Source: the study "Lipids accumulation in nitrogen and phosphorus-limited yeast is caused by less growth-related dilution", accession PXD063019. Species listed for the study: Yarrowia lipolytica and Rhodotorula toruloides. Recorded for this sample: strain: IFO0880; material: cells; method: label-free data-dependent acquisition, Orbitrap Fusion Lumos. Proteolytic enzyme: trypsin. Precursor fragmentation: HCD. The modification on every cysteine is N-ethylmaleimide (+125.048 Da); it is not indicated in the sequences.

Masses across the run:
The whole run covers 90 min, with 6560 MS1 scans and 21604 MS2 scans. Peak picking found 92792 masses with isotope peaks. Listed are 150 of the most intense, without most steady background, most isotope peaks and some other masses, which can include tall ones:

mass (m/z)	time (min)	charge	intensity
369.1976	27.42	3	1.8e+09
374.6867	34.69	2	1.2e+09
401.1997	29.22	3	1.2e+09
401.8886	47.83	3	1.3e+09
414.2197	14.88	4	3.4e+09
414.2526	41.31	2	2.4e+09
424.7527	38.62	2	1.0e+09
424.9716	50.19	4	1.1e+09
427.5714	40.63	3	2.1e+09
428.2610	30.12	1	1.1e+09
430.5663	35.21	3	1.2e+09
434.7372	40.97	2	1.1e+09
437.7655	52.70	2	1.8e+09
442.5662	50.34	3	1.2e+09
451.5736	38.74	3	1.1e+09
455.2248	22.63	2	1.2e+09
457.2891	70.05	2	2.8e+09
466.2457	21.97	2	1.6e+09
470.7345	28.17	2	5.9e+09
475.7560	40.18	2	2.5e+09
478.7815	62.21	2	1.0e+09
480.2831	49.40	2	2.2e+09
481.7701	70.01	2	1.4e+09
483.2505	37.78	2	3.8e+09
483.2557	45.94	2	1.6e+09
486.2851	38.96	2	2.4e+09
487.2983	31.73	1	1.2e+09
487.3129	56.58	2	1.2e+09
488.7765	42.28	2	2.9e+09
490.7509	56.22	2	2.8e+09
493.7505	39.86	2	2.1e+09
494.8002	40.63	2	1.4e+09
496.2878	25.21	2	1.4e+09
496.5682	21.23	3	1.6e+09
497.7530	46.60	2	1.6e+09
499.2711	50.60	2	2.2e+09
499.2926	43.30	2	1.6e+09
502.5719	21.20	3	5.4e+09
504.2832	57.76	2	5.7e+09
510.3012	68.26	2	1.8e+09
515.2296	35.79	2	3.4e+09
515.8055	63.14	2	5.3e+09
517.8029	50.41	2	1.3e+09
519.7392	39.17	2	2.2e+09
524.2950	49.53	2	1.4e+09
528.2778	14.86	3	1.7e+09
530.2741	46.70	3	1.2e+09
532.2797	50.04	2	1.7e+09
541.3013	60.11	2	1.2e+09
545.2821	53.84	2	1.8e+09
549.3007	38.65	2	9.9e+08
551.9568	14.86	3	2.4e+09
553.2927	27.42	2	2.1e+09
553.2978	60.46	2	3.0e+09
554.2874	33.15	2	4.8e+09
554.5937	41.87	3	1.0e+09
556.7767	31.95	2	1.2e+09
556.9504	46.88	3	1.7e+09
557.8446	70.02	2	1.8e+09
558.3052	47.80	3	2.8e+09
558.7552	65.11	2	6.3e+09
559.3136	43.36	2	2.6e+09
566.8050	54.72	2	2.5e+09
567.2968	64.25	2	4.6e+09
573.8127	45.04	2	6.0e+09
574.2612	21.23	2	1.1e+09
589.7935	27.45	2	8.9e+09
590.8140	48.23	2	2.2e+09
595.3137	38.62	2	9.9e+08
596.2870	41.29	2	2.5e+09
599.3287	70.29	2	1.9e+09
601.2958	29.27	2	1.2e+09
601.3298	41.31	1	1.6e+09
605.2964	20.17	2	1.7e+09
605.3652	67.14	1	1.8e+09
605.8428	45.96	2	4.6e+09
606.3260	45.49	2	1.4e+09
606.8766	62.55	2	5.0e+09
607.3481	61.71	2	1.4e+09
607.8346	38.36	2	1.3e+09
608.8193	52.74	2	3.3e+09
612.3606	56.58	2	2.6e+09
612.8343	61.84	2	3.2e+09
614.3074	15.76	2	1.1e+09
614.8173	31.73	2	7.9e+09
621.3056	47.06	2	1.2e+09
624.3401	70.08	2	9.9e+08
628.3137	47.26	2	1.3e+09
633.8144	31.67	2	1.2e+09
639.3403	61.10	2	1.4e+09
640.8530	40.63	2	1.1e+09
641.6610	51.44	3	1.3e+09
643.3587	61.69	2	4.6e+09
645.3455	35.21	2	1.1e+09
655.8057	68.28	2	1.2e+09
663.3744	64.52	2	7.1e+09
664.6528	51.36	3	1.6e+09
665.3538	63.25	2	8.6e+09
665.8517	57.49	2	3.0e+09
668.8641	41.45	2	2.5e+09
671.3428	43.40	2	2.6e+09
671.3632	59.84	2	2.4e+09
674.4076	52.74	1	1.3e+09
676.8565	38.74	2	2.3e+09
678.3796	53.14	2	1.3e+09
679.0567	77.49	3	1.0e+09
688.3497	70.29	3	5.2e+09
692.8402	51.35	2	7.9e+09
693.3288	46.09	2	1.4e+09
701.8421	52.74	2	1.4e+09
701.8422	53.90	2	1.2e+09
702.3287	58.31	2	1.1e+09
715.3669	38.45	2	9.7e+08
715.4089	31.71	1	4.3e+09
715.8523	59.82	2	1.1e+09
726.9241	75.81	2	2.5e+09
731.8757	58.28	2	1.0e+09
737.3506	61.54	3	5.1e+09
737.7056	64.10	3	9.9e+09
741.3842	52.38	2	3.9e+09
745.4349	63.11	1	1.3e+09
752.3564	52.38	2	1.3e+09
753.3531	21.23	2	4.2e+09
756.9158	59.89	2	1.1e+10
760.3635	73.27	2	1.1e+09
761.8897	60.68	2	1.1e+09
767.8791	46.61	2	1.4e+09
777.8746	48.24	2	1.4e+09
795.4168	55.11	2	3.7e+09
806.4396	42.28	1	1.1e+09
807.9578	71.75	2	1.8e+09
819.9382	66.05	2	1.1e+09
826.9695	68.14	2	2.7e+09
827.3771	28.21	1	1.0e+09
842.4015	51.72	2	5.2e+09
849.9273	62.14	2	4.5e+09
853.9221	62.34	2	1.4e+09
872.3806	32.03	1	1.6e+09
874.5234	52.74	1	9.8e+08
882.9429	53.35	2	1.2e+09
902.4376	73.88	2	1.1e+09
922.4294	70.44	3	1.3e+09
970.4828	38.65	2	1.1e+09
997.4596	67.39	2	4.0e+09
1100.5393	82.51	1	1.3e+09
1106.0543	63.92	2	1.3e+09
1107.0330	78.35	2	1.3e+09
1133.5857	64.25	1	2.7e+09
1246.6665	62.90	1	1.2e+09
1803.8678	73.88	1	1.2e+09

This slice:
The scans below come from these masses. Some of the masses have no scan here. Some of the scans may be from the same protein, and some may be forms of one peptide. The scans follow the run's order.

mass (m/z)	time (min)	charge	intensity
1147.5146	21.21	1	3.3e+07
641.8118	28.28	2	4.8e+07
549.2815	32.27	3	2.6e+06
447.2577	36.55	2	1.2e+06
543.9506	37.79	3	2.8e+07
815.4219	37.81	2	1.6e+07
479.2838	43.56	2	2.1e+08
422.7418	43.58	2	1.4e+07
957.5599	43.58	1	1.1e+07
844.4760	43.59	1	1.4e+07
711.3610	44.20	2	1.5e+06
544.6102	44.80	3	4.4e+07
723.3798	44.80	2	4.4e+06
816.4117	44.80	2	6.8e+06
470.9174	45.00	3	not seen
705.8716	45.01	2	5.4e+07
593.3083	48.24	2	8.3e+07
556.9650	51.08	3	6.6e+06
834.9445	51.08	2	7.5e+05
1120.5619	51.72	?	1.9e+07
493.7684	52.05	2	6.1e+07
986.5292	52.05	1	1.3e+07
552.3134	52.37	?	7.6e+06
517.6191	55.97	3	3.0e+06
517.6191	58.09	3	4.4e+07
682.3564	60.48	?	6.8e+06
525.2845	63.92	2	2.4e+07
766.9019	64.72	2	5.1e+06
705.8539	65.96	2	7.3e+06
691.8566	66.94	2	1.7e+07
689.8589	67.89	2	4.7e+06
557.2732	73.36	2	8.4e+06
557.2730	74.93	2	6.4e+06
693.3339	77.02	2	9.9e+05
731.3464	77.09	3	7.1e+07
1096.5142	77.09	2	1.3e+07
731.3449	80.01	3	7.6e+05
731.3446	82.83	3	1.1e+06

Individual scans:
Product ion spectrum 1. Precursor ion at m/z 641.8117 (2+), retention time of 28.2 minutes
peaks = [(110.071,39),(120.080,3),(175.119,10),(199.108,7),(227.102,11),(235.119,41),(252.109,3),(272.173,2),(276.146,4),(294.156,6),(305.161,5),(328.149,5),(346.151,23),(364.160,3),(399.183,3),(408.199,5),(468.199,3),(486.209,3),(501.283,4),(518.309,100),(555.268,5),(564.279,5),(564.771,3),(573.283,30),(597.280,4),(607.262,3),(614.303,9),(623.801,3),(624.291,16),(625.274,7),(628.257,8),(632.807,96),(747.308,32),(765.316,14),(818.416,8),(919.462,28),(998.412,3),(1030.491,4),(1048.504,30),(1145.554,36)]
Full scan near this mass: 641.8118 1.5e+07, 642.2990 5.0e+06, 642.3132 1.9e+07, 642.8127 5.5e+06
Ion assignments: 175.119: y1 | 518.309: y4 | 818.416: y7 | 919.462: y8 | 1048.504: y9 | 1145.554: y10 | 573.283: y10++ | 235.119: b2 | 364.160: b3 | 765.316: b7 | 305.161: y2-NH3 | 501.283: y4-NH3 | 1030.491: y9-H2O | 564.279: y10-H2O++ | 564.771: y10-NH3++ | 346.151: b3-H2O | 747.308: b7-H2O | 632.807: precursor-H2O++ | 199.108: internal PE-CO | 227.102: internal PE | 328.149: internal PET | 628.257: internal PETAND | 110.071: H immonium | 120.080: F immonium
Peptide call: HPETANDPVFR (confidence 99%)

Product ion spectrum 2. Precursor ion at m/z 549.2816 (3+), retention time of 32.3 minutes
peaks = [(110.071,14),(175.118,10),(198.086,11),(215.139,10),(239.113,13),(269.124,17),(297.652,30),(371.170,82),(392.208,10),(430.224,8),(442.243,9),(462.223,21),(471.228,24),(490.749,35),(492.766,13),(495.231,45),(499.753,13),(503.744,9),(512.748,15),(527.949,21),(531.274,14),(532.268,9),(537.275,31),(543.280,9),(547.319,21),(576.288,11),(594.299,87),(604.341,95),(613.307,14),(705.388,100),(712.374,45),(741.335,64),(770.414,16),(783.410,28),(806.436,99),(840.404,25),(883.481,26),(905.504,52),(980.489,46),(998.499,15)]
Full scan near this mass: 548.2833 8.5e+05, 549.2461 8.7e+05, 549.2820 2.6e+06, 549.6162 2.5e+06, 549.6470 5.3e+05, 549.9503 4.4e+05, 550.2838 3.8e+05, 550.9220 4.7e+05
Ion assignments: 175.118: y1 | 547.319: y5 | 604.341: y6 | 705.388: y7 | 806.436: y8 | 905.504: y9 | 239.113: b2 | 495.231: b5 | 594.299: b6 | 297.652: b6++ | 741.335: b7 | 371.170: b7++ | 840.404: b8 | 471.228: b9++ | 576.288: b6-H2O | 462.223: b9-H2O++ | 512.748: b10-H2O++ | 527.949: precursor-CH4SO+++ | 543.280: precursor-H2O+++ | 215.139: internal TL | 110.071: H immonium
Peptide call: HTGAQVM(+15.99)VTTGGTTLR (confidence 99%)

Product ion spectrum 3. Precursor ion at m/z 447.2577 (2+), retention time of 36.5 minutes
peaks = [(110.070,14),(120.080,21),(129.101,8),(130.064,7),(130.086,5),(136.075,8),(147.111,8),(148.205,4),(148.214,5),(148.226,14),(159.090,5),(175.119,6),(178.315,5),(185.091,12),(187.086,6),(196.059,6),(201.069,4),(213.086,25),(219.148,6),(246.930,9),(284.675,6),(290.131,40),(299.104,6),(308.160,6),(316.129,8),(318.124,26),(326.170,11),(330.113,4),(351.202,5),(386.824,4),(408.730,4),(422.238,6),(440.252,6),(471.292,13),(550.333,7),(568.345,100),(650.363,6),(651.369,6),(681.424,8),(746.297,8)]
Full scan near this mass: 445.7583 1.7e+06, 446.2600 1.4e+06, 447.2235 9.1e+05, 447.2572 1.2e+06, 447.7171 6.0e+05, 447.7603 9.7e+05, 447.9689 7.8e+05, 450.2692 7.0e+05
Ion assignments: 147.111: y1 | 471.292: y4 | 568.345: y5 | 284.675: y5++ | 681.424: y6 | 213.086: b2 | 326.170: b3 | 129.101: y1-H2O | 130.086: y1-NH3 | 308.160: b3-H2O | 185.091: a2 | 422.238: internal PPQV
Peptide call: DPLPPQVK (confidence 70%)

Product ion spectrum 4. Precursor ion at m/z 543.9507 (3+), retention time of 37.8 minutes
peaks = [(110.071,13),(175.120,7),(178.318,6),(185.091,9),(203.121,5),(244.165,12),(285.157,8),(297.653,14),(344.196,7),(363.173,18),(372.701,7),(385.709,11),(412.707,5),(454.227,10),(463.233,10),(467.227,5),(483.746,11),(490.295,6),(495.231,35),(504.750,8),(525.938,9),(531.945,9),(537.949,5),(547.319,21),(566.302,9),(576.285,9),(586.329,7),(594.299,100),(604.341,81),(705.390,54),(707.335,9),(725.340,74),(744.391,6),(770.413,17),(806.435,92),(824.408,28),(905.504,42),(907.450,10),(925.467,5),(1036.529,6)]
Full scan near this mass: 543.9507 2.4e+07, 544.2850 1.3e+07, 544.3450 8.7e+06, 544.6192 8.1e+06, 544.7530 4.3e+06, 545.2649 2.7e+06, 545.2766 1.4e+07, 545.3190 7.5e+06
Relative to scan 2, the neutral mass is about 15.99 Da lighter. Shared peaks include that scan's b6, b6++, y1, y5, y6, y7, y8 and y9. Shifted by that mass, divided by the ion's charge: that scan's b7 to 725.340, b7++ to 363.173, b8 to 824.408, b9++ to 463.233.
Ion assignments: 175.120: y1 | 490.295: y4 | 547.319: y5 | 604.341: y6 | 705.390: y7 | 806.435: y8 | 905.504: y9 | 495.231: b5 | 594.299: b6 | 297.653: b6++ | 725.340: b7 | 363.173: b7++ | 824.408: b8 | 412.707: b8++ | 463.233: b9++ | 586.329: y6-H2O | 344.196: y7-H2O++ | 576.285: b6-H2O | 707.335: b7-H2O | 907.450: b9-H2O | 454.227: b9-H2O++ | 504.750: b10-H2O++ | 566.302: a6 | 537.949: precursor-H2O+++ | 110.071: H immonium
Peptide call: HTGAQVMVTTGGTTLR (confidence 99%)

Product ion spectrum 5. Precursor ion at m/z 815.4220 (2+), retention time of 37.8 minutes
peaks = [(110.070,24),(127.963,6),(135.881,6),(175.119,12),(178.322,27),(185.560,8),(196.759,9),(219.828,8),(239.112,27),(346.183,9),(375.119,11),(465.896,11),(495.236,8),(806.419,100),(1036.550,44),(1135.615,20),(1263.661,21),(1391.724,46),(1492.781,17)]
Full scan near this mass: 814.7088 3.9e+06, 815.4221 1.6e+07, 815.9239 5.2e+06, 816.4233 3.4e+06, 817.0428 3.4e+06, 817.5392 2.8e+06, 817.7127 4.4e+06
Relative to scan 2, the neutral mass is about 15.99 Da lighter. Recurring here: scan 2's b2, b5 and y1.
Ion assignments: 175.119: y1 | 1036.550: y10 | 1135.615: y11 | 1263.661: y12 | 1391.724: y14 | 1492.781: y15 | 239.112: b2 | 495.236: b5 | 806.419: precursor-H2O++ | 110.070: H immonium
Peptide call: HTGAQVMVTTGGTTLR (confidence 90%)

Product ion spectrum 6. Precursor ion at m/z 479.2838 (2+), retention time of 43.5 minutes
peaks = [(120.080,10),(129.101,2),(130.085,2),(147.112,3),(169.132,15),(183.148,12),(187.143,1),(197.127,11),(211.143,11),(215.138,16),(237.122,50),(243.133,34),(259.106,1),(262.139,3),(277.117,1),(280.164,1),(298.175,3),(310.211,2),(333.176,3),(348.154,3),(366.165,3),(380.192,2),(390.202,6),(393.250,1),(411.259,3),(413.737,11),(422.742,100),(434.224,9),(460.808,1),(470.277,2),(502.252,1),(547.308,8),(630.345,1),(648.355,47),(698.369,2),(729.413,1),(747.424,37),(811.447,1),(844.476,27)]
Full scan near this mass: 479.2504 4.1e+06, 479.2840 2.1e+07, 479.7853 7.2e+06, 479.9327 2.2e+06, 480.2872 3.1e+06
Ion assignments: 147.112: y1 | 262.139: y2 | 333.176: y3 | 434.224: y4 | 547.308: y5 | 648.355: y6 | 747.424: y7 | 844.476: y8 | 422.742: y8++ | 211.143: b2 | 310.211: b3 | 411.259: b4 | 811.447: b8 | 129.101: y1-H2O | 130.085: y1-NH3 | 630.345: y6-H2O | 729.413: y7-H2O | 413.737: y8-H2O++ | 393.250: b4-H2O | 183.148: a2 | 470.277: precursor-H2O++ | 169.132: internal PV-CO | 187.143: internal TI-CO | 197.127: internal PV | 215.138: internal TI | 280.164: internal PVT-H2O | 298.175: internal PVT
Peptide call: LPVTITADK (confidence 99%)

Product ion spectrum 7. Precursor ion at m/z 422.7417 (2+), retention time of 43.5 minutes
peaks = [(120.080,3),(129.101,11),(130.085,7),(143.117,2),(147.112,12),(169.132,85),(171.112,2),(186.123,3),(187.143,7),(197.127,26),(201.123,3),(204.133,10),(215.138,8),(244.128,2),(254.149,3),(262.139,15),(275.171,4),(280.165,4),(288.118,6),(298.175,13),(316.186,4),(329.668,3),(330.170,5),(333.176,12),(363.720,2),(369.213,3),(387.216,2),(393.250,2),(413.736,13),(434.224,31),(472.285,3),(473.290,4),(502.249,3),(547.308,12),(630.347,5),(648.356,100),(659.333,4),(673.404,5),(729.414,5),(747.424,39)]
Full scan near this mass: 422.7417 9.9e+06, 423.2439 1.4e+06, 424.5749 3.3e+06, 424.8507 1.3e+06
Against scan 6, this peptide measures about 113.08 Da lighter. The two peak together, so the shorter may have broken off the longer in the ion source. Recurring here: that scan's y1, y2, y3, y4, y5, y6 and y7. Moved by the same mass: scan 6's b3 to 197.127 (b2 here), b4 to 298.175 (b3 here).
Ion assignments: 147.112: y1 | 262.139: y2 | 333.176: y3 | 434.224: y4 | 547.308: y5 | 648.356: y6 | 747.424: y7 | 197.127: b2 | 298.175: b3 | 129.101: y1-H2O | 130.085: y1-NH3 | 244.128: y2-H2O | 630.347: y6-H2O | 729.414: y7-H2O | 280.165: b3-H2O | 393.250: b4-H2O | 169.132: a2 | 413.736: precursor-H2O++ | 187.143: internal TI-CO | 201.123: internal VT | 215.138: internal TI | 288.118: internal TAD | 316.186: internal TIT
Peptide call: PVTITADK (confidence 99%)

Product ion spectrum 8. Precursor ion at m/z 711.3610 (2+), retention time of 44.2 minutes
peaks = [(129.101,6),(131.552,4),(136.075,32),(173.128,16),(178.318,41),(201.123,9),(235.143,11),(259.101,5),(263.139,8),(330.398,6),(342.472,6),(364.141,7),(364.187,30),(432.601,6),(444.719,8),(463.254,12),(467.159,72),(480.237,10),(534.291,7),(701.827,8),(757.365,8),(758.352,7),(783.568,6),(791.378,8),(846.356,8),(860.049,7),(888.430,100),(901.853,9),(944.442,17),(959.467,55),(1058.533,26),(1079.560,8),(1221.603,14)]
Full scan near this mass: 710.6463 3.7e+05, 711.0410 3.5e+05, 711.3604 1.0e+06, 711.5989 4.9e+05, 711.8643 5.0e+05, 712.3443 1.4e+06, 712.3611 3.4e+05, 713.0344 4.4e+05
Ion assignments: 791.378: y7 | 888.430: y8 | 444.719: y8++ | 959.467: y9 | 480.237: y9++ | 1058.533: y10 | 1221.603: y11 | 201.123: b2 | 364.187: b3 | 463.254: b4 | 534.291: b5 | 129.101: y1-H2O | 173.128: a2 | 235.143: internal YV-CO | 263.139: internal YV | 136.075: Y immonium
Peptide call: SLYVAPGTEEEVK (confidence 90%)

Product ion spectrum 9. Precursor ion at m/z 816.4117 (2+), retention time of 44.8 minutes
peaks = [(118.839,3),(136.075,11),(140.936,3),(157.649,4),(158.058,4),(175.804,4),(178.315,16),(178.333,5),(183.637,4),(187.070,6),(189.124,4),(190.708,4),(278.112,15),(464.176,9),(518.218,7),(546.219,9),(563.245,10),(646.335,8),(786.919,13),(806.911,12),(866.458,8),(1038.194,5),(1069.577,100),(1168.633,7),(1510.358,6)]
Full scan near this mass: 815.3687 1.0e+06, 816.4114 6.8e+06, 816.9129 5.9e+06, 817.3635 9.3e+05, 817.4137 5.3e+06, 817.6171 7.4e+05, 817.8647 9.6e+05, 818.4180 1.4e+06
Ion assignments: 646.335: y6 | 1069.577: y10 | 1168.633: y11 | 187.070: b2 | 464.176: b4 | 563.245: b5 | 546.219: b5-NH3 | 278.112: internal YN | 136.075: Y immonium
Peptide call: GEYNVPVQVYAAHGK (confidence 90%)

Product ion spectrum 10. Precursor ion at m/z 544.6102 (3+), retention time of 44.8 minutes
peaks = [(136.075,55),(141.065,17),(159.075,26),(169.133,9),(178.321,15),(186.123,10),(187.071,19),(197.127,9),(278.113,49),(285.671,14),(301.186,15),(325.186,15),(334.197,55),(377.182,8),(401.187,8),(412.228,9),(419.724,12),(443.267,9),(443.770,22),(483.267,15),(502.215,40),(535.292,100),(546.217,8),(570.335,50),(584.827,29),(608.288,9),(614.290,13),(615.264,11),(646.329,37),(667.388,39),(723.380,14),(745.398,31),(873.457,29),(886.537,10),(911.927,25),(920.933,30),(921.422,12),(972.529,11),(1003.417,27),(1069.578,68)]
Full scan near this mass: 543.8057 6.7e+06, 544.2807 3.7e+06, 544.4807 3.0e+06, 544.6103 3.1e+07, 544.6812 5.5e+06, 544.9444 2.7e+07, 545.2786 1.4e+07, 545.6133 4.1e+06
Same neutral mass as scan 9, in a different charge state and at about the same time. The peaks in common include scan 9's b2, y6 and y10.
Ion assignments: 412.228: y4 | 483.267: y5 | 646.329: y6 | 745.398: y7 | 873.457: y8 | 972.529: y9 | 1069.578: y10 | 535.292: y10++ | 584.827: y11++ | 723.380: y13++ | 187.071: b2 | 186.123: y2-H2O | 546.217: b5-NH3 | 159.075: a2 | 169.133: internal VP-CO | 197.127: internal VP | 278.113: internal YN | 325.186: internal PVQ | 377.182: internal YNV | 136.075: Y immonium
Peptide call: GEYNVPVQVYAAHGK (confidence 99%)

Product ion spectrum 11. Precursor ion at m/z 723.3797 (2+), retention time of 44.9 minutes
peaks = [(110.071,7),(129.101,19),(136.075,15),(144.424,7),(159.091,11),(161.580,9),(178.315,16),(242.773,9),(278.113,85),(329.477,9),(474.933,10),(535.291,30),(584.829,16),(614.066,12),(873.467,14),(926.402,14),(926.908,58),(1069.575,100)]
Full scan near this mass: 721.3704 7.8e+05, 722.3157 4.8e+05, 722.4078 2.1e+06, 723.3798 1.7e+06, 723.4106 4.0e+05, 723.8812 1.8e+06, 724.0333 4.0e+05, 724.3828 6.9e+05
Compared with scan 10, the neutral mass is about 186.06 Da lighter. The two peak together, so the shorter may have broken off the longer in the ion source. Recurring here: that scan's y8, y10, y10++ and y11++.
Ion assignments: 873.467: y8 | 1069.575: y10 | 535.291: y10++ | 584.829: y11++ | 278.113: b2 | 129.101: y1-H2O | 110.071: H immonium | 136.075: Y immonium
Peptide call: YNVPVQVYAAHGK (confidence 85%)

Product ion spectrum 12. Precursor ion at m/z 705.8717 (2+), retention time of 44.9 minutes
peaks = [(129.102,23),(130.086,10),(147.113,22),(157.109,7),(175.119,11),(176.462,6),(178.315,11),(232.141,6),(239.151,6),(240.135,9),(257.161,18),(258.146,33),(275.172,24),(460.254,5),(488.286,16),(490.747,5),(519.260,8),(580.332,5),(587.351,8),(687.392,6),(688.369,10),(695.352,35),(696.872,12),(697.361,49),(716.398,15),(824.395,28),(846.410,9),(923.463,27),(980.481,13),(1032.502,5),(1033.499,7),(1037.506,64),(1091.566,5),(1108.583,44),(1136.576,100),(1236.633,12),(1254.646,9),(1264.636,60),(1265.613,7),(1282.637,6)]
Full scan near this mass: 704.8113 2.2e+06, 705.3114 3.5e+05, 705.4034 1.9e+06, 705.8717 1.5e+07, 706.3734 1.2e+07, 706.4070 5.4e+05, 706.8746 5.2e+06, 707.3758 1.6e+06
Ion assignments: 147.113: y1 | 275.172: y2 | 488.286: y5 | 587.351: y6 | 716.398: y7 | 1254.646: y11 | 580.332: b4 | 695.352: b5 | 824.395: b6 | 923.463: b7 | 980.481: b8 | 490.747: b8++ | 1037.506: b9 | 519.260: b9++ | 1136.576: b10 | 1264.636: b11 | 129.102: y1-H2O | 130.086: y1-NH3 | 257.161: y2-H2O | 258.146: y2-NH3 | 1236.633: y11-H2O | 1108.583: a10 | 696.872: precursor-H2O++ | 697.361: precursor-NH3++
Peptide call: RFLYDEVGGVQK (confidence 99%)

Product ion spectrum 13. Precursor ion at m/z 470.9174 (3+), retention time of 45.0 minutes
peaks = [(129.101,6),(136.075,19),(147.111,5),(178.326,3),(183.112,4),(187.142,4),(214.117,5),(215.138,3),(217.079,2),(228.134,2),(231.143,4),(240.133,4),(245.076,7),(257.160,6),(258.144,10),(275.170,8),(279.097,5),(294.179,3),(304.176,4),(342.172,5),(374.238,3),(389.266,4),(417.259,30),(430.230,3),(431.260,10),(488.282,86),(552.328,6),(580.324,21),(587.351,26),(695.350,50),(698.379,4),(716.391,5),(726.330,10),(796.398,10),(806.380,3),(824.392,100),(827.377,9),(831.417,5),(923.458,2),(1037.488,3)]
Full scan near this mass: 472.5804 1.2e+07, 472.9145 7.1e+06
Same neutral mass as scan 12, at another charge and at about the same time. The peaks in common include scan 12's b5, b6, b7, y1, y2, y5, y6 and y7.
Ion assignments: 147.111: y1 | 275.170: y2 | 374.238: y3 | 431.260: y4 | 488.282: y5 | 587.351: y6 | 294.179: y6++ | 716.391: y7 | 831.417: y8 | 304.176: b2 | 417.259: b3 | 580.324: b4 | 695.350: b5 | 824.392: b6 | 923.458: b7 | 129.101: y1-H2O | 257.160: y2-H2O | 258.144: y2-NH3 | 698.379: y7-H2O | 806.380: b6-H2O | 389.266: a3 | 552.328: a4 | 796.398: a6 | 214.117: internal VGG | 217.079: internal DE-CO | 228.134: internal VQ | 245.076: internal DE | 279.097: internal YD | 136.075: Y immonium
Peptide call: RFLYDEVGGVQK (confidence 99%)

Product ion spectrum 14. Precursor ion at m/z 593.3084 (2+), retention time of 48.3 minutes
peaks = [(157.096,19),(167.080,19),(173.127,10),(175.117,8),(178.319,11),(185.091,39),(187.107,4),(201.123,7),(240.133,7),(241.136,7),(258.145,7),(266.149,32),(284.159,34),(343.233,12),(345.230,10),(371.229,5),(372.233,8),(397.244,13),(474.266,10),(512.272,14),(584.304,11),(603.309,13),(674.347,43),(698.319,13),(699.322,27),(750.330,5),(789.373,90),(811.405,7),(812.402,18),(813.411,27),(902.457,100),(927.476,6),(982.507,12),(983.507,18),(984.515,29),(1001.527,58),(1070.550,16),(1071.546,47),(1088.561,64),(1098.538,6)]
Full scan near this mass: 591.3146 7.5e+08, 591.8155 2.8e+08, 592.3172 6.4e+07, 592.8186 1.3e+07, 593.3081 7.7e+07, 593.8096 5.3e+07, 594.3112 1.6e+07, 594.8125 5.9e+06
Ion assignments: 175.117: y1 | 474.266: y4 | 603.309: y5 | 674.347: y6 | 789.373: y7 | 902.457: y8 | 1001.527: y9 | 1088.561: y10 | 185.091: b2 | 284.159: b3 | 397.244: b4 | 512.272: b5 | 983.507: y9-H2O | 1070.550: y10-H2O | 167.080: b2-H2O | 266.149: b3-H2O | 157.096: a2 | 584.304: precursor-H2O++ | 187.107: internal SV
Peptide call: PSVLDAEEGIR (confidence 99%)

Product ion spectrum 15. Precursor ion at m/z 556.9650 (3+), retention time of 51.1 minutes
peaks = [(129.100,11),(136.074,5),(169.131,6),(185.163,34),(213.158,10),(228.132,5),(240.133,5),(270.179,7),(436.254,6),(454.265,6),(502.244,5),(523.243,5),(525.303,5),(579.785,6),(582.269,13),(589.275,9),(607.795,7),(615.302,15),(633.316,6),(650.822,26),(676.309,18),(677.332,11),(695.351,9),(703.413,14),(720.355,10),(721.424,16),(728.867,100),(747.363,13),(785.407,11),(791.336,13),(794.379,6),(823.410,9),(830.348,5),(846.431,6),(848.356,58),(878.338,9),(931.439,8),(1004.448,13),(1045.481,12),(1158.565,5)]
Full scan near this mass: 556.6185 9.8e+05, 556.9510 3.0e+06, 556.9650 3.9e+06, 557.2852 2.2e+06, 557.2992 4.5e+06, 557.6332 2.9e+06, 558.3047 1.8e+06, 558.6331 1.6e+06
Ion assignments: 794.379: y7 | 931.439: y8 | 1045.481: y9 | 523.243: y9++ | 1158.565: y10 | 579.785: y10++ | 615.302: y11++ | 650.822: y12++ | 728.867: y14++ | 785.407: y15++ | 213.158: b2 | 270.179: b3 | 720.355: y14-NH3++ | 721.424: b8-NH3 | 185.163: a2 | 228.132: internal LN
Peptide call: VIGVAALNHDSQFAAR (confidence 99%)

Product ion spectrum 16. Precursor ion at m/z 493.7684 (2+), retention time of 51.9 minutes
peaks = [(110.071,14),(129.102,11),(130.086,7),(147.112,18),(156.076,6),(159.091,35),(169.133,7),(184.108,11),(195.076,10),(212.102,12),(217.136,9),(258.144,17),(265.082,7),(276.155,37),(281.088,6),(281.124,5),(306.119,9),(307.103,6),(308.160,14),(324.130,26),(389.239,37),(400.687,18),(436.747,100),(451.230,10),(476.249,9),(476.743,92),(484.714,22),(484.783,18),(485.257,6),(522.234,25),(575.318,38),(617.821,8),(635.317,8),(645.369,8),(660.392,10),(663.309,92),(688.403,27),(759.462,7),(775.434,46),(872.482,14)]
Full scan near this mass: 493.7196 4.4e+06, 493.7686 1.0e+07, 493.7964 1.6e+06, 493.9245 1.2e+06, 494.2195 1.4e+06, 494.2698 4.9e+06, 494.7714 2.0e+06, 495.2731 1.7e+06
Ion assignments: 147.112: y1 | 276.155: y2 | 389.239: y3 | 575.318: y4 | 688.403: y5 | 775.434: y6 | 872.482: y7 | 436.747: y7++ | 212.102: b2 | 129.102: y1-H2O | 130.086: y1-NH3 | 258.144: y2-H2O | 195.076: b2-NH3 | 281.124: b3-H2O | 184.108: a2 | 485.257: precursor-NH3++ | 159.091: W immonium
Peptide call: NPSLWIEK (confidence 99%)

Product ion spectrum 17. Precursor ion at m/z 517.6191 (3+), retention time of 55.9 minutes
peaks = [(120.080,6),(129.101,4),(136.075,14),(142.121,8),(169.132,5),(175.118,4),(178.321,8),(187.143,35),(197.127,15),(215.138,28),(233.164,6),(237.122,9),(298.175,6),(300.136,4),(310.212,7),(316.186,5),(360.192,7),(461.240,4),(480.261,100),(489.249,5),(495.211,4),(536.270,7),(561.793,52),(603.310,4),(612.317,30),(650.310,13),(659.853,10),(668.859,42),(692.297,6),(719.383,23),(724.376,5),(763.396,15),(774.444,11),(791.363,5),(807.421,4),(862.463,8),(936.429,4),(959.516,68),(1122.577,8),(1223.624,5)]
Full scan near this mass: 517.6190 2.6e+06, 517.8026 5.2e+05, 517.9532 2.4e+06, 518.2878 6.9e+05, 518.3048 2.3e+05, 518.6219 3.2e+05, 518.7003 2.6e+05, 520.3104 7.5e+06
Ion assignments: 175.118: y1 | 536.270: y4 | 650.310: y5 | 763.396: y6 | 862.463: y7 | 959.516: y8 | 480.261: y8++ | 1122.577: y9 | 561.793: y9++ | 1223.624: y10 | 612.317: y10++ | 668.859: y11++ | 719.383: y12++ | 215.138: b2 | 603.310: y10-H2O++ | 659.853: y11-H2O++ | 197.127: b2-H2O | 310.212: b3-H2O | 187.143: a2 | 298.175: internal TLT-H2O | 316.186: internal TLT | 360.192: internal YPV | 461.240: internal TYPV | 136.075: Y immonium
Peptide call: ITLTYPVLNH(+15.99)AHR (confidence 40%); ITLTYPVLNHAH(+15.99)R (confidence 35%)

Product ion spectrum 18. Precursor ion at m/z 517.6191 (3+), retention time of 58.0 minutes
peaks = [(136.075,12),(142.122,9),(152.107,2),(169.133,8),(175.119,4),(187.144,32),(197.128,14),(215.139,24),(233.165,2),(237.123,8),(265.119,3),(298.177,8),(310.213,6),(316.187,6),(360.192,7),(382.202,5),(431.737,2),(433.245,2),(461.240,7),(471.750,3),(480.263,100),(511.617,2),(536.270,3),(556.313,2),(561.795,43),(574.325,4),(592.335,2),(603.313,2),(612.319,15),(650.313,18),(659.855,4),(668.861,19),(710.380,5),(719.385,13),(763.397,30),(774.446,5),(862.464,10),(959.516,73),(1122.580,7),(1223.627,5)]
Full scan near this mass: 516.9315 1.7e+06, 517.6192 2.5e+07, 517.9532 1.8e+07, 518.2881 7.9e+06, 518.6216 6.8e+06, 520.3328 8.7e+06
Ion assignments: 175.119: y1 | 536.270: y4 | 650.313: y5 | 763.397: y6 | 382.202: y6++ | 862.464: y7 | 431.737: y7++ | 959.516: y8 | 480.263: y8++ | 1122.580: y9 | 561.795: y9++ | 1223.627: y10 | 612.319: y10++ | 668.861: y11++ | 719.385: y12++ | 215.139: b2 | 592.335: b5 | 471.750: y8-NH3++ | 603.313: y10-H2O++ | 659.855: y11-H2O++ | 710.380: y12-H2O++ | 197.128: b2-H2O | 310.213: b3-H2O | 574.325: b5-H2O | 187.144: a2 | 511.617: precursor-H2O+++ | 237.123: internal TY-CO | 265.119: internal TY | 298.177: internal TLT-H2O | 316.187: internal TLT | 360.192: internal YPV | 461.240: internal TYPV | 136.075: Y immonium
Peptide call: ITLTYPVLNH(+15.99)AHR (confidence 40%); ITLTYPVLNHAH(+15.99)R (confidence 35%)

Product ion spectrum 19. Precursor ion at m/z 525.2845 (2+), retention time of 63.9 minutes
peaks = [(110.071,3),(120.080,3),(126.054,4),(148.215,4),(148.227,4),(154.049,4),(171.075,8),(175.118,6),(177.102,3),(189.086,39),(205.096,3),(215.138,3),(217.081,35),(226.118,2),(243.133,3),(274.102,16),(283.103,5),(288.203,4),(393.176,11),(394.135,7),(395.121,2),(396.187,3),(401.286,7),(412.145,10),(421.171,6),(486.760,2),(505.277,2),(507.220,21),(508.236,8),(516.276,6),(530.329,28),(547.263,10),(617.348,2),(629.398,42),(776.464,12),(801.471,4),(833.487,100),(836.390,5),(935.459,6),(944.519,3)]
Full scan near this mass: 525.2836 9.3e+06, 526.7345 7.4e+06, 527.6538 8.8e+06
Ion assignments: 175.118: y1 | 288.203: y2 | 401.286: y3 | 530.329: y4 | 629.398: y5 | 776.464: y6 | 833.487: y7 | 217.081: b2 | 274.102: b3 | 421.171: b4 | 944.519: y8-H2O | 189.086: a2 | 393.176: a4 | 516.276: precursor-H2O++ | 177.102: internal GF-CO | 205.096: internal GF | 215.138: internal EL-CO | 243.133: internal EL | 120.080: F immonium
Peptide call: SEGFVELIR (confidence 99%)

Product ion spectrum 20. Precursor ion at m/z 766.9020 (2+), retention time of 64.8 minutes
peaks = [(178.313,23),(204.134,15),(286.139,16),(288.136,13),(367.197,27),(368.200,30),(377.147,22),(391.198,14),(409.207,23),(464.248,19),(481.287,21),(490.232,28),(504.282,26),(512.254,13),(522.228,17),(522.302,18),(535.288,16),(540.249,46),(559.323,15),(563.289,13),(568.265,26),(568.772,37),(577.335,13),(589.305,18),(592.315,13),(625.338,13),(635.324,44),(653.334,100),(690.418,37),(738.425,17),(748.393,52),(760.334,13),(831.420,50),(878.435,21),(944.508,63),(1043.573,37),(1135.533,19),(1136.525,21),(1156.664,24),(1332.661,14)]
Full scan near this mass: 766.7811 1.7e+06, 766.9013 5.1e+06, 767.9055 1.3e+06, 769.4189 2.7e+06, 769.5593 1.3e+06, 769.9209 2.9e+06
Ion assignments: 204.134: y2 | 831.420: y8 | 944.508: y9 | 1043.573: y10 | 1156.664: y11 | 377.147: b4 | 490.232: b5 | 589.305: b6 | 464.248: y9-NH3++ | 286.139: internal IGD
Peptide call: SAAM(+15.99)LVIGDEVLNGK (confidence 90%)

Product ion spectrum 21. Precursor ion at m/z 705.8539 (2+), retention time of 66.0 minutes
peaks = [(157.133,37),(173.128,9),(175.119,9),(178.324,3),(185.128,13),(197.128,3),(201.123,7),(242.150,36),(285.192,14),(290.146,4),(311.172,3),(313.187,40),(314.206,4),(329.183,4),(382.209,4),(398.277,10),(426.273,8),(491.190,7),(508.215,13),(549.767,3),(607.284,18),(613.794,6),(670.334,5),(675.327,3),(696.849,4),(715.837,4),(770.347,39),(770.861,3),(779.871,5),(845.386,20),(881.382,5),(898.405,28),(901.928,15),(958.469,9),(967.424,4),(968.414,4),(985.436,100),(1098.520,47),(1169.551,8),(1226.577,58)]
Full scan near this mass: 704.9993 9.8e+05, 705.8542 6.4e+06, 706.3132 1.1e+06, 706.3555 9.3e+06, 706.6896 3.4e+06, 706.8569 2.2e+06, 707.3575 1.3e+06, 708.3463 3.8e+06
Ion assignments: 175.119: y1 | 290.146: y2 | 508.215: y3 | 607.284: y4 | 770.347: y5 | 898.405: y6 | 985.436: y7 | 1098.520: y8 | 549.767: y8++ | 1169.551: y9 | 1226.577: y10 | 613.794: y10++ | 670.334: y11++ | 185.128: b2 | 242.150: b3 | 313.187: b4 | 426.273: b5 | 491.190: y3-NH3 | 881.382: y6-NH3 | 967.424: y7-H2O | 968.414: y7-NH3 | 157.133: a2 | 285.192: a4 | 398.277: a5 | 696.849: precursor-H2O++ | 173.128: internal LS-CO | 201.123: internal LS | 311.172: internal LSQ-H2O | 329.183: internal LSQ
Peptide call: AIGALSQYVW(+31.99)DR (confidence 90%)

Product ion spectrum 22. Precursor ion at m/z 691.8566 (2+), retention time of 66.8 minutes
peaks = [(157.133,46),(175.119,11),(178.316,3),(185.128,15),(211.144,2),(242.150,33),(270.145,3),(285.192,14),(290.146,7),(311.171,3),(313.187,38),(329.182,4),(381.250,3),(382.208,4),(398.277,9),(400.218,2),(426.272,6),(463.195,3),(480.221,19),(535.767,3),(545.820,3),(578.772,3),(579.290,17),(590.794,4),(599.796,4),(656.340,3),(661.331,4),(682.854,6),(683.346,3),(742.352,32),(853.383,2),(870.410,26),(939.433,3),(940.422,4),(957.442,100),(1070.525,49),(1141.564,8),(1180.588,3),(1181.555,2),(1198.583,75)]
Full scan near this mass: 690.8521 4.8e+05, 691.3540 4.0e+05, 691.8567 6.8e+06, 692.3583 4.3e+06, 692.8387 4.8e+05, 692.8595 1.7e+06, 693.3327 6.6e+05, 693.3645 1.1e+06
Compared with scan 21, the neutral mass is about 27.99 Da lighter. The peaks in common include scan 21's b2, b3, b4, b5, y1 and y2. Shifted by that mass: scan 21's y3 to 480.221, y4 to 579.290, y5 to 742.352, y6 to 870.410, y7 to 957.442.
Ion assignments: 175.119: y1 | 290.146: y2 | 480.221: y3 | 579.290: y4 | 742.352: y5 | 870.410: y6 | 957.442: y7 | 1070.525: y8 | 535.767: y8++ | 1141.564: y9 | 1198.583: y10 | 599.796: y10++ | 656.340: y11++ | 185.128: b2 | 242.150: b3 | 313.187: b4 | 426.272: b5 | 463.195: y3-NH3 | 853.383: y6-NH3 | 939.433: y7-H2O | 940.422: y7-NH3 | 1181.555: y10-NH3 | 590.794: y10-H2O++ | 157.133: a2 | 285.192: a4 | 398.277: a5 | 682.854: precursor-H2O++ | 683.346: precursor-NH3++ | 311.171: internal LSQ-H2O | 329.182: internal LSQ | 400.218: internal ALSQ
Peptide call: AIGALSQYVW(+3.99)DR (confidence 90%)

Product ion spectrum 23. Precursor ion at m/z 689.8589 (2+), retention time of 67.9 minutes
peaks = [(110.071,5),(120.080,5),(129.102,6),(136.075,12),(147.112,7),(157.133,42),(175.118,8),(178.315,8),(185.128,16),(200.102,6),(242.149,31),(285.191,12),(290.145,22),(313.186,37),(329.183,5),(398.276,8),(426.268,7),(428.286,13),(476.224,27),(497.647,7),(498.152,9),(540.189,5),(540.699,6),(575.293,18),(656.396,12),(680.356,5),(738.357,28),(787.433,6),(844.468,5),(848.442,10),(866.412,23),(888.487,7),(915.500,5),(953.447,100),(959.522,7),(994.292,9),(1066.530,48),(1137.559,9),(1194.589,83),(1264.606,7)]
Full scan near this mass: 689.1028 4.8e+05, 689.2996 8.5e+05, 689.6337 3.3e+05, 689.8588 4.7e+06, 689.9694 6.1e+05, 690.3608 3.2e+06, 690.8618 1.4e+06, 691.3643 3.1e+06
Compared with scan 22, the neutral mass is about 4.00 Da lighter. Shared peaks include scan 22's b2, b3, b4, b5, y1 and y2. Moved by the same mass: scan 22's y3 to 476.224, y4 to 575.293, y5 to 738.357, y6 to 866.412, y7 to 953.447.
Ion assignments: 175.118: y1 | 290.145: y2 | 476.224: y3 | 575.293: y4 | 738.357: y5 | 866.412: y6 | 953.447: y7 | 1066.530: y8 | 1137.559: y9 | 1194.589: y10 | 185.128: b2 | 242.149: b3 | 313.186: b4 | 426.268: b5 | 157.133: a2 | 285.191: a4 | 398.276: a5 | 329.183: internal LSQ | 136.075: Y immonium
Peptide call: AIGALSQYVWDR (confidence 99%)

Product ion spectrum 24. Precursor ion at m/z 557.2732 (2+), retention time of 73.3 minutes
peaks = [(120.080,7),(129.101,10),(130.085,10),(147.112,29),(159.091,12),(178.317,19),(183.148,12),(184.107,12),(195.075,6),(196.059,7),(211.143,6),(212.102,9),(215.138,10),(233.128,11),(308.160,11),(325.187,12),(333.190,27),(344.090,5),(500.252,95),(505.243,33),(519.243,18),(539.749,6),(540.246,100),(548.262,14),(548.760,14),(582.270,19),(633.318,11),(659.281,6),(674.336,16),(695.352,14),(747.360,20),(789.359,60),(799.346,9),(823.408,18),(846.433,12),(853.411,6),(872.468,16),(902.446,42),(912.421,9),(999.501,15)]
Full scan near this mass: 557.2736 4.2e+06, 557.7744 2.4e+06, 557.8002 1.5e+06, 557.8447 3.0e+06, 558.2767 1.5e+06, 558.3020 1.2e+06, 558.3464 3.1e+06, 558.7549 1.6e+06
Ion assignments: 147.112: y1 | 333.190: y2 | 674.336: y4 | 789.359: y5 | 902.446: y6 | 999.501: y7 | 500.252: y7++ | 212.102: b2 | 325.187: b3 | 129.101: y1-H2O | 130.085: y1-NH3 | 195.075: b2-NH3 | 308.160: b3-NH3 | 184.107: a2 | 548.262: precursor-H2O++ | 548.760: precursor-NH3++ | 183.148: internal PI-CO | 211.143: internal PI | 344.090: internal DC | 159.091: W immonium
Peptide call: NPIDCLWK (confidence 99%)

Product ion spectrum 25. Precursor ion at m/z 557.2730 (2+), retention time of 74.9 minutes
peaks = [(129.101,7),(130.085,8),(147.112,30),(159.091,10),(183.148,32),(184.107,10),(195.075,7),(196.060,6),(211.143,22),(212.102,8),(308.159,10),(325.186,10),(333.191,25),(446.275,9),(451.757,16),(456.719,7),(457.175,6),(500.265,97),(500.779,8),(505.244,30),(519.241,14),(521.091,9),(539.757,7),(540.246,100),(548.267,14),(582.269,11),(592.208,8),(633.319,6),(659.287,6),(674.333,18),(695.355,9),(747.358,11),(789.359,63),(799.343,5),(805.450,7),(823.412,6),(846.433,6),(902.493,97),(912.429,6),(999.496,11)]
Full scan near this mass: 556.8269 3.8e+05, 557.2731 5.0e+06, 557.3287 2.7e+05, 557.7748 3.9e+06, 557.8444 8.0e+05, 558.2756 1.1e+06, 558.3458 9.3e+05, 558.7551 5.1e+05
Same precursor as scan 24, but 2 min later. Shared peaks include that scan's b2, b3, y1, y2, y4, y5 and y7.
Ion assignments: 147.112: y1 | 333.191: y2 | 446.275: y3 | 674.333: y4 | 789.359: y5 | 999.496: y7 | 212.102: b2 | 325.186: b3 | 129.101: y1-H2O | 130.085: y1-NH3 | 195.075: b2-NH3 | 308.159: b3-NH3 | 184.107: a2 | 548.267: precursor-H2O++ | 457.175: internal IDC | 159.091: W immonium
Peptide call: NPIDCLWK (confidence 99%)

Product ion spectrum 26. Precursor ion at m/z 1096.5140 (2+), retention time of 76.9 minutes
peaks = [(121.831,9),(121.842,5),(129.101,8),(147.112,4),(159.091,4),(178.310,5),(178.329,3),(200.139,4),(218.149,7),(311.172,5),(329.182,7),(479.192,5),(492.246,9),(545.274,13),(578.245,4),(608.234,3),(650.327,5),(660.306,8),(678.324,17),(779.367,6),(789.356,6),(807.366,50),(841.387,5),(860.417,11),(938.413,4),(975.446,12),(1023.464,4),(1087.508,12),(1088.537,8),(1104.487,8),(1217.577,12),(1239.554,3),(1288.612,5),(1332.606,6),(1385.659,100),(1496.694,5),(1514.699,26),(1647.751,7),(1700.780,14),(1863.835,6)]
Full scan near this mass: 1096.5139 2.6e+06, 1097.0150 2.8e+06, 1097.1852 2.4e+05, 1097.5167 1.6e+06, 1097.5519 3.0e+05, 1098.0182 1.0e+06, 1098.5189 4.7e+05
Ion assignments: 147.112: y1 | 218.149: y2 | 545.274: y4 | 660.306: y5 | 860.417: y7 | 1104.487: y9 | 1288.612: y11 | 1385.659: y12 | 1514.699: y13 | 1700.780: y14 | 1863.835: y15 | 200.139: b2 | 329.182: b3 | 492.246: b4 | 678.324: b5 | 807.366: b6 | 975.446: b8 | 1088.537: b9 | 1217.577: b10 | 1332.606: b11 | 1647.751: b14 | 938.413: b15++ | 1023.464: b17++ | 129.101: y1-H2O | 1496.694: y13-H2O | 311.172: b3-H2O | 789.356: b6-H2O | 650.327: a5 | 779.367: a6 | 1087.508: precursor-H2O++ | 479.192: internal EYW | 608.234: internal EYWE | 159.091: W immonium
Peptide call: KAEYWEPALEDSLDCVAK (confidence 99%)

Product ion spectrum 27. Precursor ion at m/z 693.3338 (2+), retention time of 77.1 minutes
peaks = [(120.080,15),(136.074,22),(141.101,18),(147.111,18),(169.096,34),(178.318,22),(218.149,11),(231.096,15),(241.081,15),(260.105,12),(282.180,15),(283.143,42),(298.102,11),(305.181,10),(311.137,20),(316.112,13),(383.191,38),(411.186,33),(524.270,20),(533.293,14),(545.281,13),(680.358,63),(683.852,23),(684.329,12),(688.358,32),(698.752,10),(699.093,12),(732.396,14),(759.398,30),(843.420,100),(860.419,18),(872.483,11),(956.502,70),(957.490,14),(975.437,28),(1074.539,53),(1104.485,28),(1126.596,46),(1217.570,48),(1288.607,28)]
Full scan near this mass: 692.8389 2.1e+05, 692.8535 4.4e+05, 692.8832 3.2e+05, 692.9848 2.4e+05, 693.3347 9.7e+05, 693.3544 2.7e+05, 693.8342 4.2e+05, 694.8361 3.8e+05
Compared with scan 26, the neutral mass is about 806.36 Da lighter. Recurring here: scan 26's y1, y2, y4, y7, y9 and y11. Moved by the same mass: scan 26's b9 to 282.180 (b3 here).
Ion assignments: 147.111: y1 | 218.149: y2 | 545.281: y4 | 860.419: y7 | 975.437: y8 | 1104.485: y9 | 1217.570: y10 | 1288.607: y11 | 169.096: b2 | 282.180: b3 | 141.101: a2 | 684.329: precursor-H2O++
Peptide call: PALEDSLDCVAK (confidence 99%)

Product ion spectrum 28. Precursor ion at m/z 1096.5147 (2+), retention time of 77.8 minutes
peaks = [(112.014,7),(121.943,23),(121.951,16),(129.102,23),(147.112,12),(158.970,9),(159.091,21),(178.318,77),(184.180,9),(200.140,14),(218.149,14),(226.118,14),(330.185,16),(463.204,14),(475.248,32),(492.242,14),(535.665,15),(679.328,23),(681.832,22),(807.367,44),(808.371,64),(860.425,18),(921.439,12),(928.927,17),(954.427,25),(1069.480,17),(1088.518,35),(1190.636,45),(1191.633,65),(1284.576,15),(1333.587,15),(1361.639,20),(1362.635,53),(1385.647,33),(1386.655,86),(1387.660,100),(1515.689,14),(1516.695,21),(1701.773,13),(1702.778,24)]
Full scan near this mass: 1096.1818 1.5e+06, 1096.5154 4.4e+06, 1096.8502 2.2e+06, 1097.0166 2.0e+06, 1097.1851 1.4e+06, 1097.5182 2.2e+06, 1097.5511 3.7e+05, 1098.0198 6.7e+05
Same precursor as scan 26. Shared peaks include scan 26's b2, b4, b6, y1, y2, y7 and y12.
Ion assignments: 147.112: y1 | 218.149: y2 | 860.425: y7 | 1385.647: y12 | 200.140: b2 | 492.242: b4 | 807.367: b6 | 129.102: y1-H2O | 1515.689: b13-NH3 | 159.091: W immonium | 1516.695: b13-NH3 isotope
Peptide call: KAEYWEPALEDSLDCVAK (confidence 90%)

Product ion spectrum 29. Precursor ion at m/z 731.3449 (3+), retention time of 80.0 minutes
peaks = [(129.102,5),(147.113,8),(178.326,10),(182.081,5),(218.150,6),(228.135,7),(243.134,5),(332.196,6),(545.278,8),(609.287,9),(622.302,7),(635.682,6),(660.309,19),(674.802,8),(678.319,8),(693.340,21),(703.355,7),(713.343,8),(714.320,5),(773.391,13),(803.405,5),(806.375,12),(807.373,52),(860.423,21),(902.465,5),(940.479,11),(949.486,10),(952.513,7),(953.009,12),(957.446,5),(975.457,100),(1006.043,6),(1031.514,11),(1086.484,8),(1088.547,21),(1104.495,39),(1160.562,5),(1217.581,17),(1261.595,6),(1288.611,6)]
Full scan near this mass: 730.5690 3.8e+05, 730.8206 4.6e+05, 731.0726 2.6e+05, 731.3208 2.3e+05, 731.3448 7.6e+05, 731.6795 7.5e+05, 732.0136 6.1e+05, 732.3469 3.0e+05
The same neutral mass as scan 26, at another charge, but 3 min later. Shared peaks include scan 26's b10, y1, y2, y4, y5, y7, y9 and y11.
Ion assignments: 147.113: y1 | 218.150: y2 | 545.278: y4 | 660.309: y5 | 773.391: y6 | 860.423: y7 | 1104.495: y9 | 1288.611: y11 | 693.340: y12++ | 678.319: b5 | 807.373: b6 | 975.457: b8 | 1088.547: b9 | 1217.581: b10 | 609.287: b10++ | 129.102: y1-H2O | 1086.484: y9-H2O | 957.446: b8-H2O | 243.134: internal LE
Peptide call: KAEYWEPALEDSLDCVAK (confidence 99%)

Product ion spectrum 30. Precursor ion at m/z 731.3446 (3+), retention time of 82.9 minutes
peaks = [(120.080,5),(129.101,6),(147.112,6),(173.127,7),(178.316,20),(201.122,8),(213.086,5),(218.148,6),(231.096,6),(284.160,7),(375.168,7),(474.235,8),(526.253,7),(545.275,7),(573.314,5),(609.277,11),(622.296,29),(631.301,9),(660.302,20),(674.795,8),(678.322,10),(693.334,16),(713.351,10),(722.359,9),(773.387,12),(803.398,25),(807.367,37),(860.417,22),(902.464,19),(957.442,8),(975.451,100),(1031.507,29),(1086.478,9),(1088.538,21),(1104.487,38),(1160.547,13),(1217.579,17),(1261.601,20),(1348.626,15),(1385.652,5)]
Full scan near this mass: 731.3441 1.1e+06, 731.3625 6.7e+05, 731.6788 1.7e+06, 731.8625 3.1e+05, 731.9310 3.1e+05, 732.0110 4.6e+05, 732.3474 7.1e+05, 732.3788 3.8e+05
Same precursor as scan 29, but 3 min later. The peaks in common include scan 29's y1, y2, y4, y5, y6, y7, y9 and y12++.
Ion assignments: 147.112: y1 | 218.148: y2 | 545.275: y4 | 660.302: y5 | 773.387: y6 | 860.417: y7 | 1104.487: y9 | 1385.652: y12 | 693.334: y12++ | 678.322: b5 | 807.367: b6 | 975.451: b8 | 1088.538: b9 | 1217.579: b10 | 129.101: y1-H2O | 201.122: y2-NH3 | 1086.478: y9-H2O | 474.235: b4-H2O | 957.442: b8-H2O | 526.253: internal PALED
Peptide call: KAEYWEPALEDSLDCVAK (confidence 99%)

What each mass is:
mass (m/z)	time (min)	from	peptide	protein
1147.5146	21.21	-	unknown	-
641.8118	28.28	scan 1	HPETANDPVFR	Citrate synthase (A0A0K3CN89)
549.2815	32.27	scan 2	HTGAQVM(+15.99)VTTGGTTLR	RNA helicase (A0A0K3CR90)
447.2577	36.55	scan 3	DPLPPQVK (uncertain)	Protein similar to CwfJ C-terminus 1-domain containing protein (A0A2T0A774), if the peptide is right
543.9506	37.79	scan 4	HTGAQVMVTTGGTTLR	RNA helicase (A0A0K3CR90)
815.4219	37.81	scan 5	HTGAQVMVTTGGTTLR	RNA helicase (A0A0K3CR90)
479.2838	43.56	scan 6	LPVTITADK	alpha,alpha-trehalose-phosphate synthase (UDP-forming) (A0A2S9ZWM2)
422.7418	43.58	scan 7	PVTITADK	alpha,alpha-trehalose-phosphate synthase (UDP-forming) (A0A2S9ZWM2)
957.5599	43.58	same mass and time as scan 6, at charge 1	LPVTITADK	alpha,alpha-trehalose-phosphate synthase (UDP-forming) (A0A2S9ZWM2)
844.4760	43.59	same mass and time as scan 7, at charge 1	PVTITADK	alpha,alpha-trehalose-phosphate synthase (UDP-forming) (A0A2S9ZWM2)
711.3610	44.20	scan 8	SLYVAPGTEEEVK	RNA helicase (A0A0K3CR90)
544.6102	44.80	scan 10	GEYNVPVQVYAAHGK	Protein similar to CwfJ C-terminus 1-domain containing protein (A0A2T0A774)
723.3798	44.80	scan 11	YNVPVQVYAAHGK	Protein similar to CwfJ C-terminus 1-domain containing protein (A0A2T0A774)
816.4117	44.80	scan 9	GEYNVPVQVYAAHGK	Protein similar to CwfJ C-terminus 1-domain containing protein (A0A2T0A774)
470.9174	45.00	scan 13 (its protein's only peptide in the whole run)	RFLYDEVGGVQK	Ubiquitin carboxyl-terminal hydrolase (A0A0K3CD58) (rests on one peptide)
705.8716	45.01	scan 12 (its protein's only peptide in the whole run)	RFLYDEVGGVQK	Ubiquitin carboxyl-terminal hydrolase (A0A0K3CD58) (rests on one peptide)
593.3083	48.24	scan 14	PSVLDAEEGIR	Citrate synthase (A0A0K3CN89)
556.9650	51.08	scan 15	VIGVAALNHDSQFAAR	Citrate synthase (A0A0K3CN89)
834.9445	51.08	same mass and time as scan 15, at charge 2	VIGVAALNHDSQFAAR	Citrate synthase (A0A0K3CN89)
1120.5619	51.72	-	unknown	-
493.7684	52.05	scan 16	NPSLWIEK	Succinate-semialdehyde dehydrogenase (A0A2T0AI08)
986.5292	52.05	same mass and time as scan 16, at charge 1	NPSLWIEK	Succinate-semialdehyde dehydrogenase (A0A2T0AI08)
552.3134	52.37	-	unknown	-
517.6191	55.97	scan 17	ITLTYPVLNH(+15.99)AHR (only a guess)	6-phosphogluconolactonase (A0A061BJ87), if the peptide is right
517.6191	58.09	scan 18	ITLTYPVLNH(+15.99)AHR (only a guess)	6-phosphogluconolactonase (A0A061BJ87), if the peptide is right
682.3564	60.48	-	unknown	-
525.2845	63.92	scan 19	SEGFVELIR	Citrate synthase (A0A0K3CN89)
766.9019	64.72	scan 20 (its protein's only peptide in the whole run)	SAAM(+15.99)LVIGDEVLNGK	MoaB/Mog domain-containing protein (A0A0K3CFY6) (rests on one peptide)
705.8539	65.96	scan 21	AIGALSQYVW(+31.99)DR	Citrate synthase (A0A0K3CN89)
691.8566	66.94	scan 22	AIGALSQYVW(+3.99)DR	Citrate synthase (A0A0K3CN89)
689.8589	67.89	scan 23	AIGALSQYVWDR	Citrate synthase (A0A0K3CN89)
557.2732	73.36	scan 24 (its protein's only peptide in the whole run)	NPIDCLWK	BY PROTMAP: gi|647396241|emb|CDR38265.1| RHTO0S03e07118g1_1 [Rhodosporidium toruloides] (A0A0K3C7A7) (rests on one peptide)
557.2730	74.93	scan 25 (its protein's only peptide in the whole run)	NPIDCLWK	BY PROTMAP: gi|647396241|emb|CDR38265.1| RHTO0S03e07118g1_1 [Rhodosporidium toruloides] (A0A0K3C7A7) (rests on one peptide)
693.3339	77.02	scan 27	PALEDSLDCVAK	Citrate synthase (A0A0K3CN89)
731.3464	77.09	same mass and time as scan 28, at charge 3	KAEYWEPALEDSLDCVAK	Citrate synthase (A0A0K3CN89)
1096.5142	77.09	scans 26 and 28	KAEYWEPALEDSLDCVAK	Citrate synthase (A0A0K3CN89)
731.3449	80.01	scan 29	KAEYWEPALEDSLDCVAK	Citrate synthase (A0A0K3CN89)
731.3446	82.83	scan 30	KAEYWEPALEDSLDCVAK	Citrate synthase (A0A0K3CN89)

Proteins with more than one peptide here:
- Scans 1, 14, 15, 19, 21, 22, 23, 26, 27, 28, 29 and 30: 7 peptides of Citrate synthase (FGENESH: predicted gene_15.241, A0A0K3CN89). These scans cover residues 73-83, 160-175, 182-199, 241-249, 360-370 and 424-435 of its 457 residues.
- Scans 2, 4, 5 and 8: 2 peptides of RNA helicase (FGENESH: predicted gene_18.30, A0A0K3CR90). These scans cover residues 136-151 and 412-424 of its 557 residues.
- Scans 6 and 7: 2 peptides of alpha,alpha-trehalose-phosphate synthase (UDP-forming) (AAT19DRAFT_11389, A0A2S9ZWM2). These scans cover residues 40-48 of its 576 residues.
- Scans 9, 10 and 11: 2 peptides of Protein similar to CwfJ C-terminus 1-domain containing protein (AAT19DRAFT_15416, A0A2T0A774). These scans cover residues 58-72 of its 625 residues. Scan 3 may belong here too.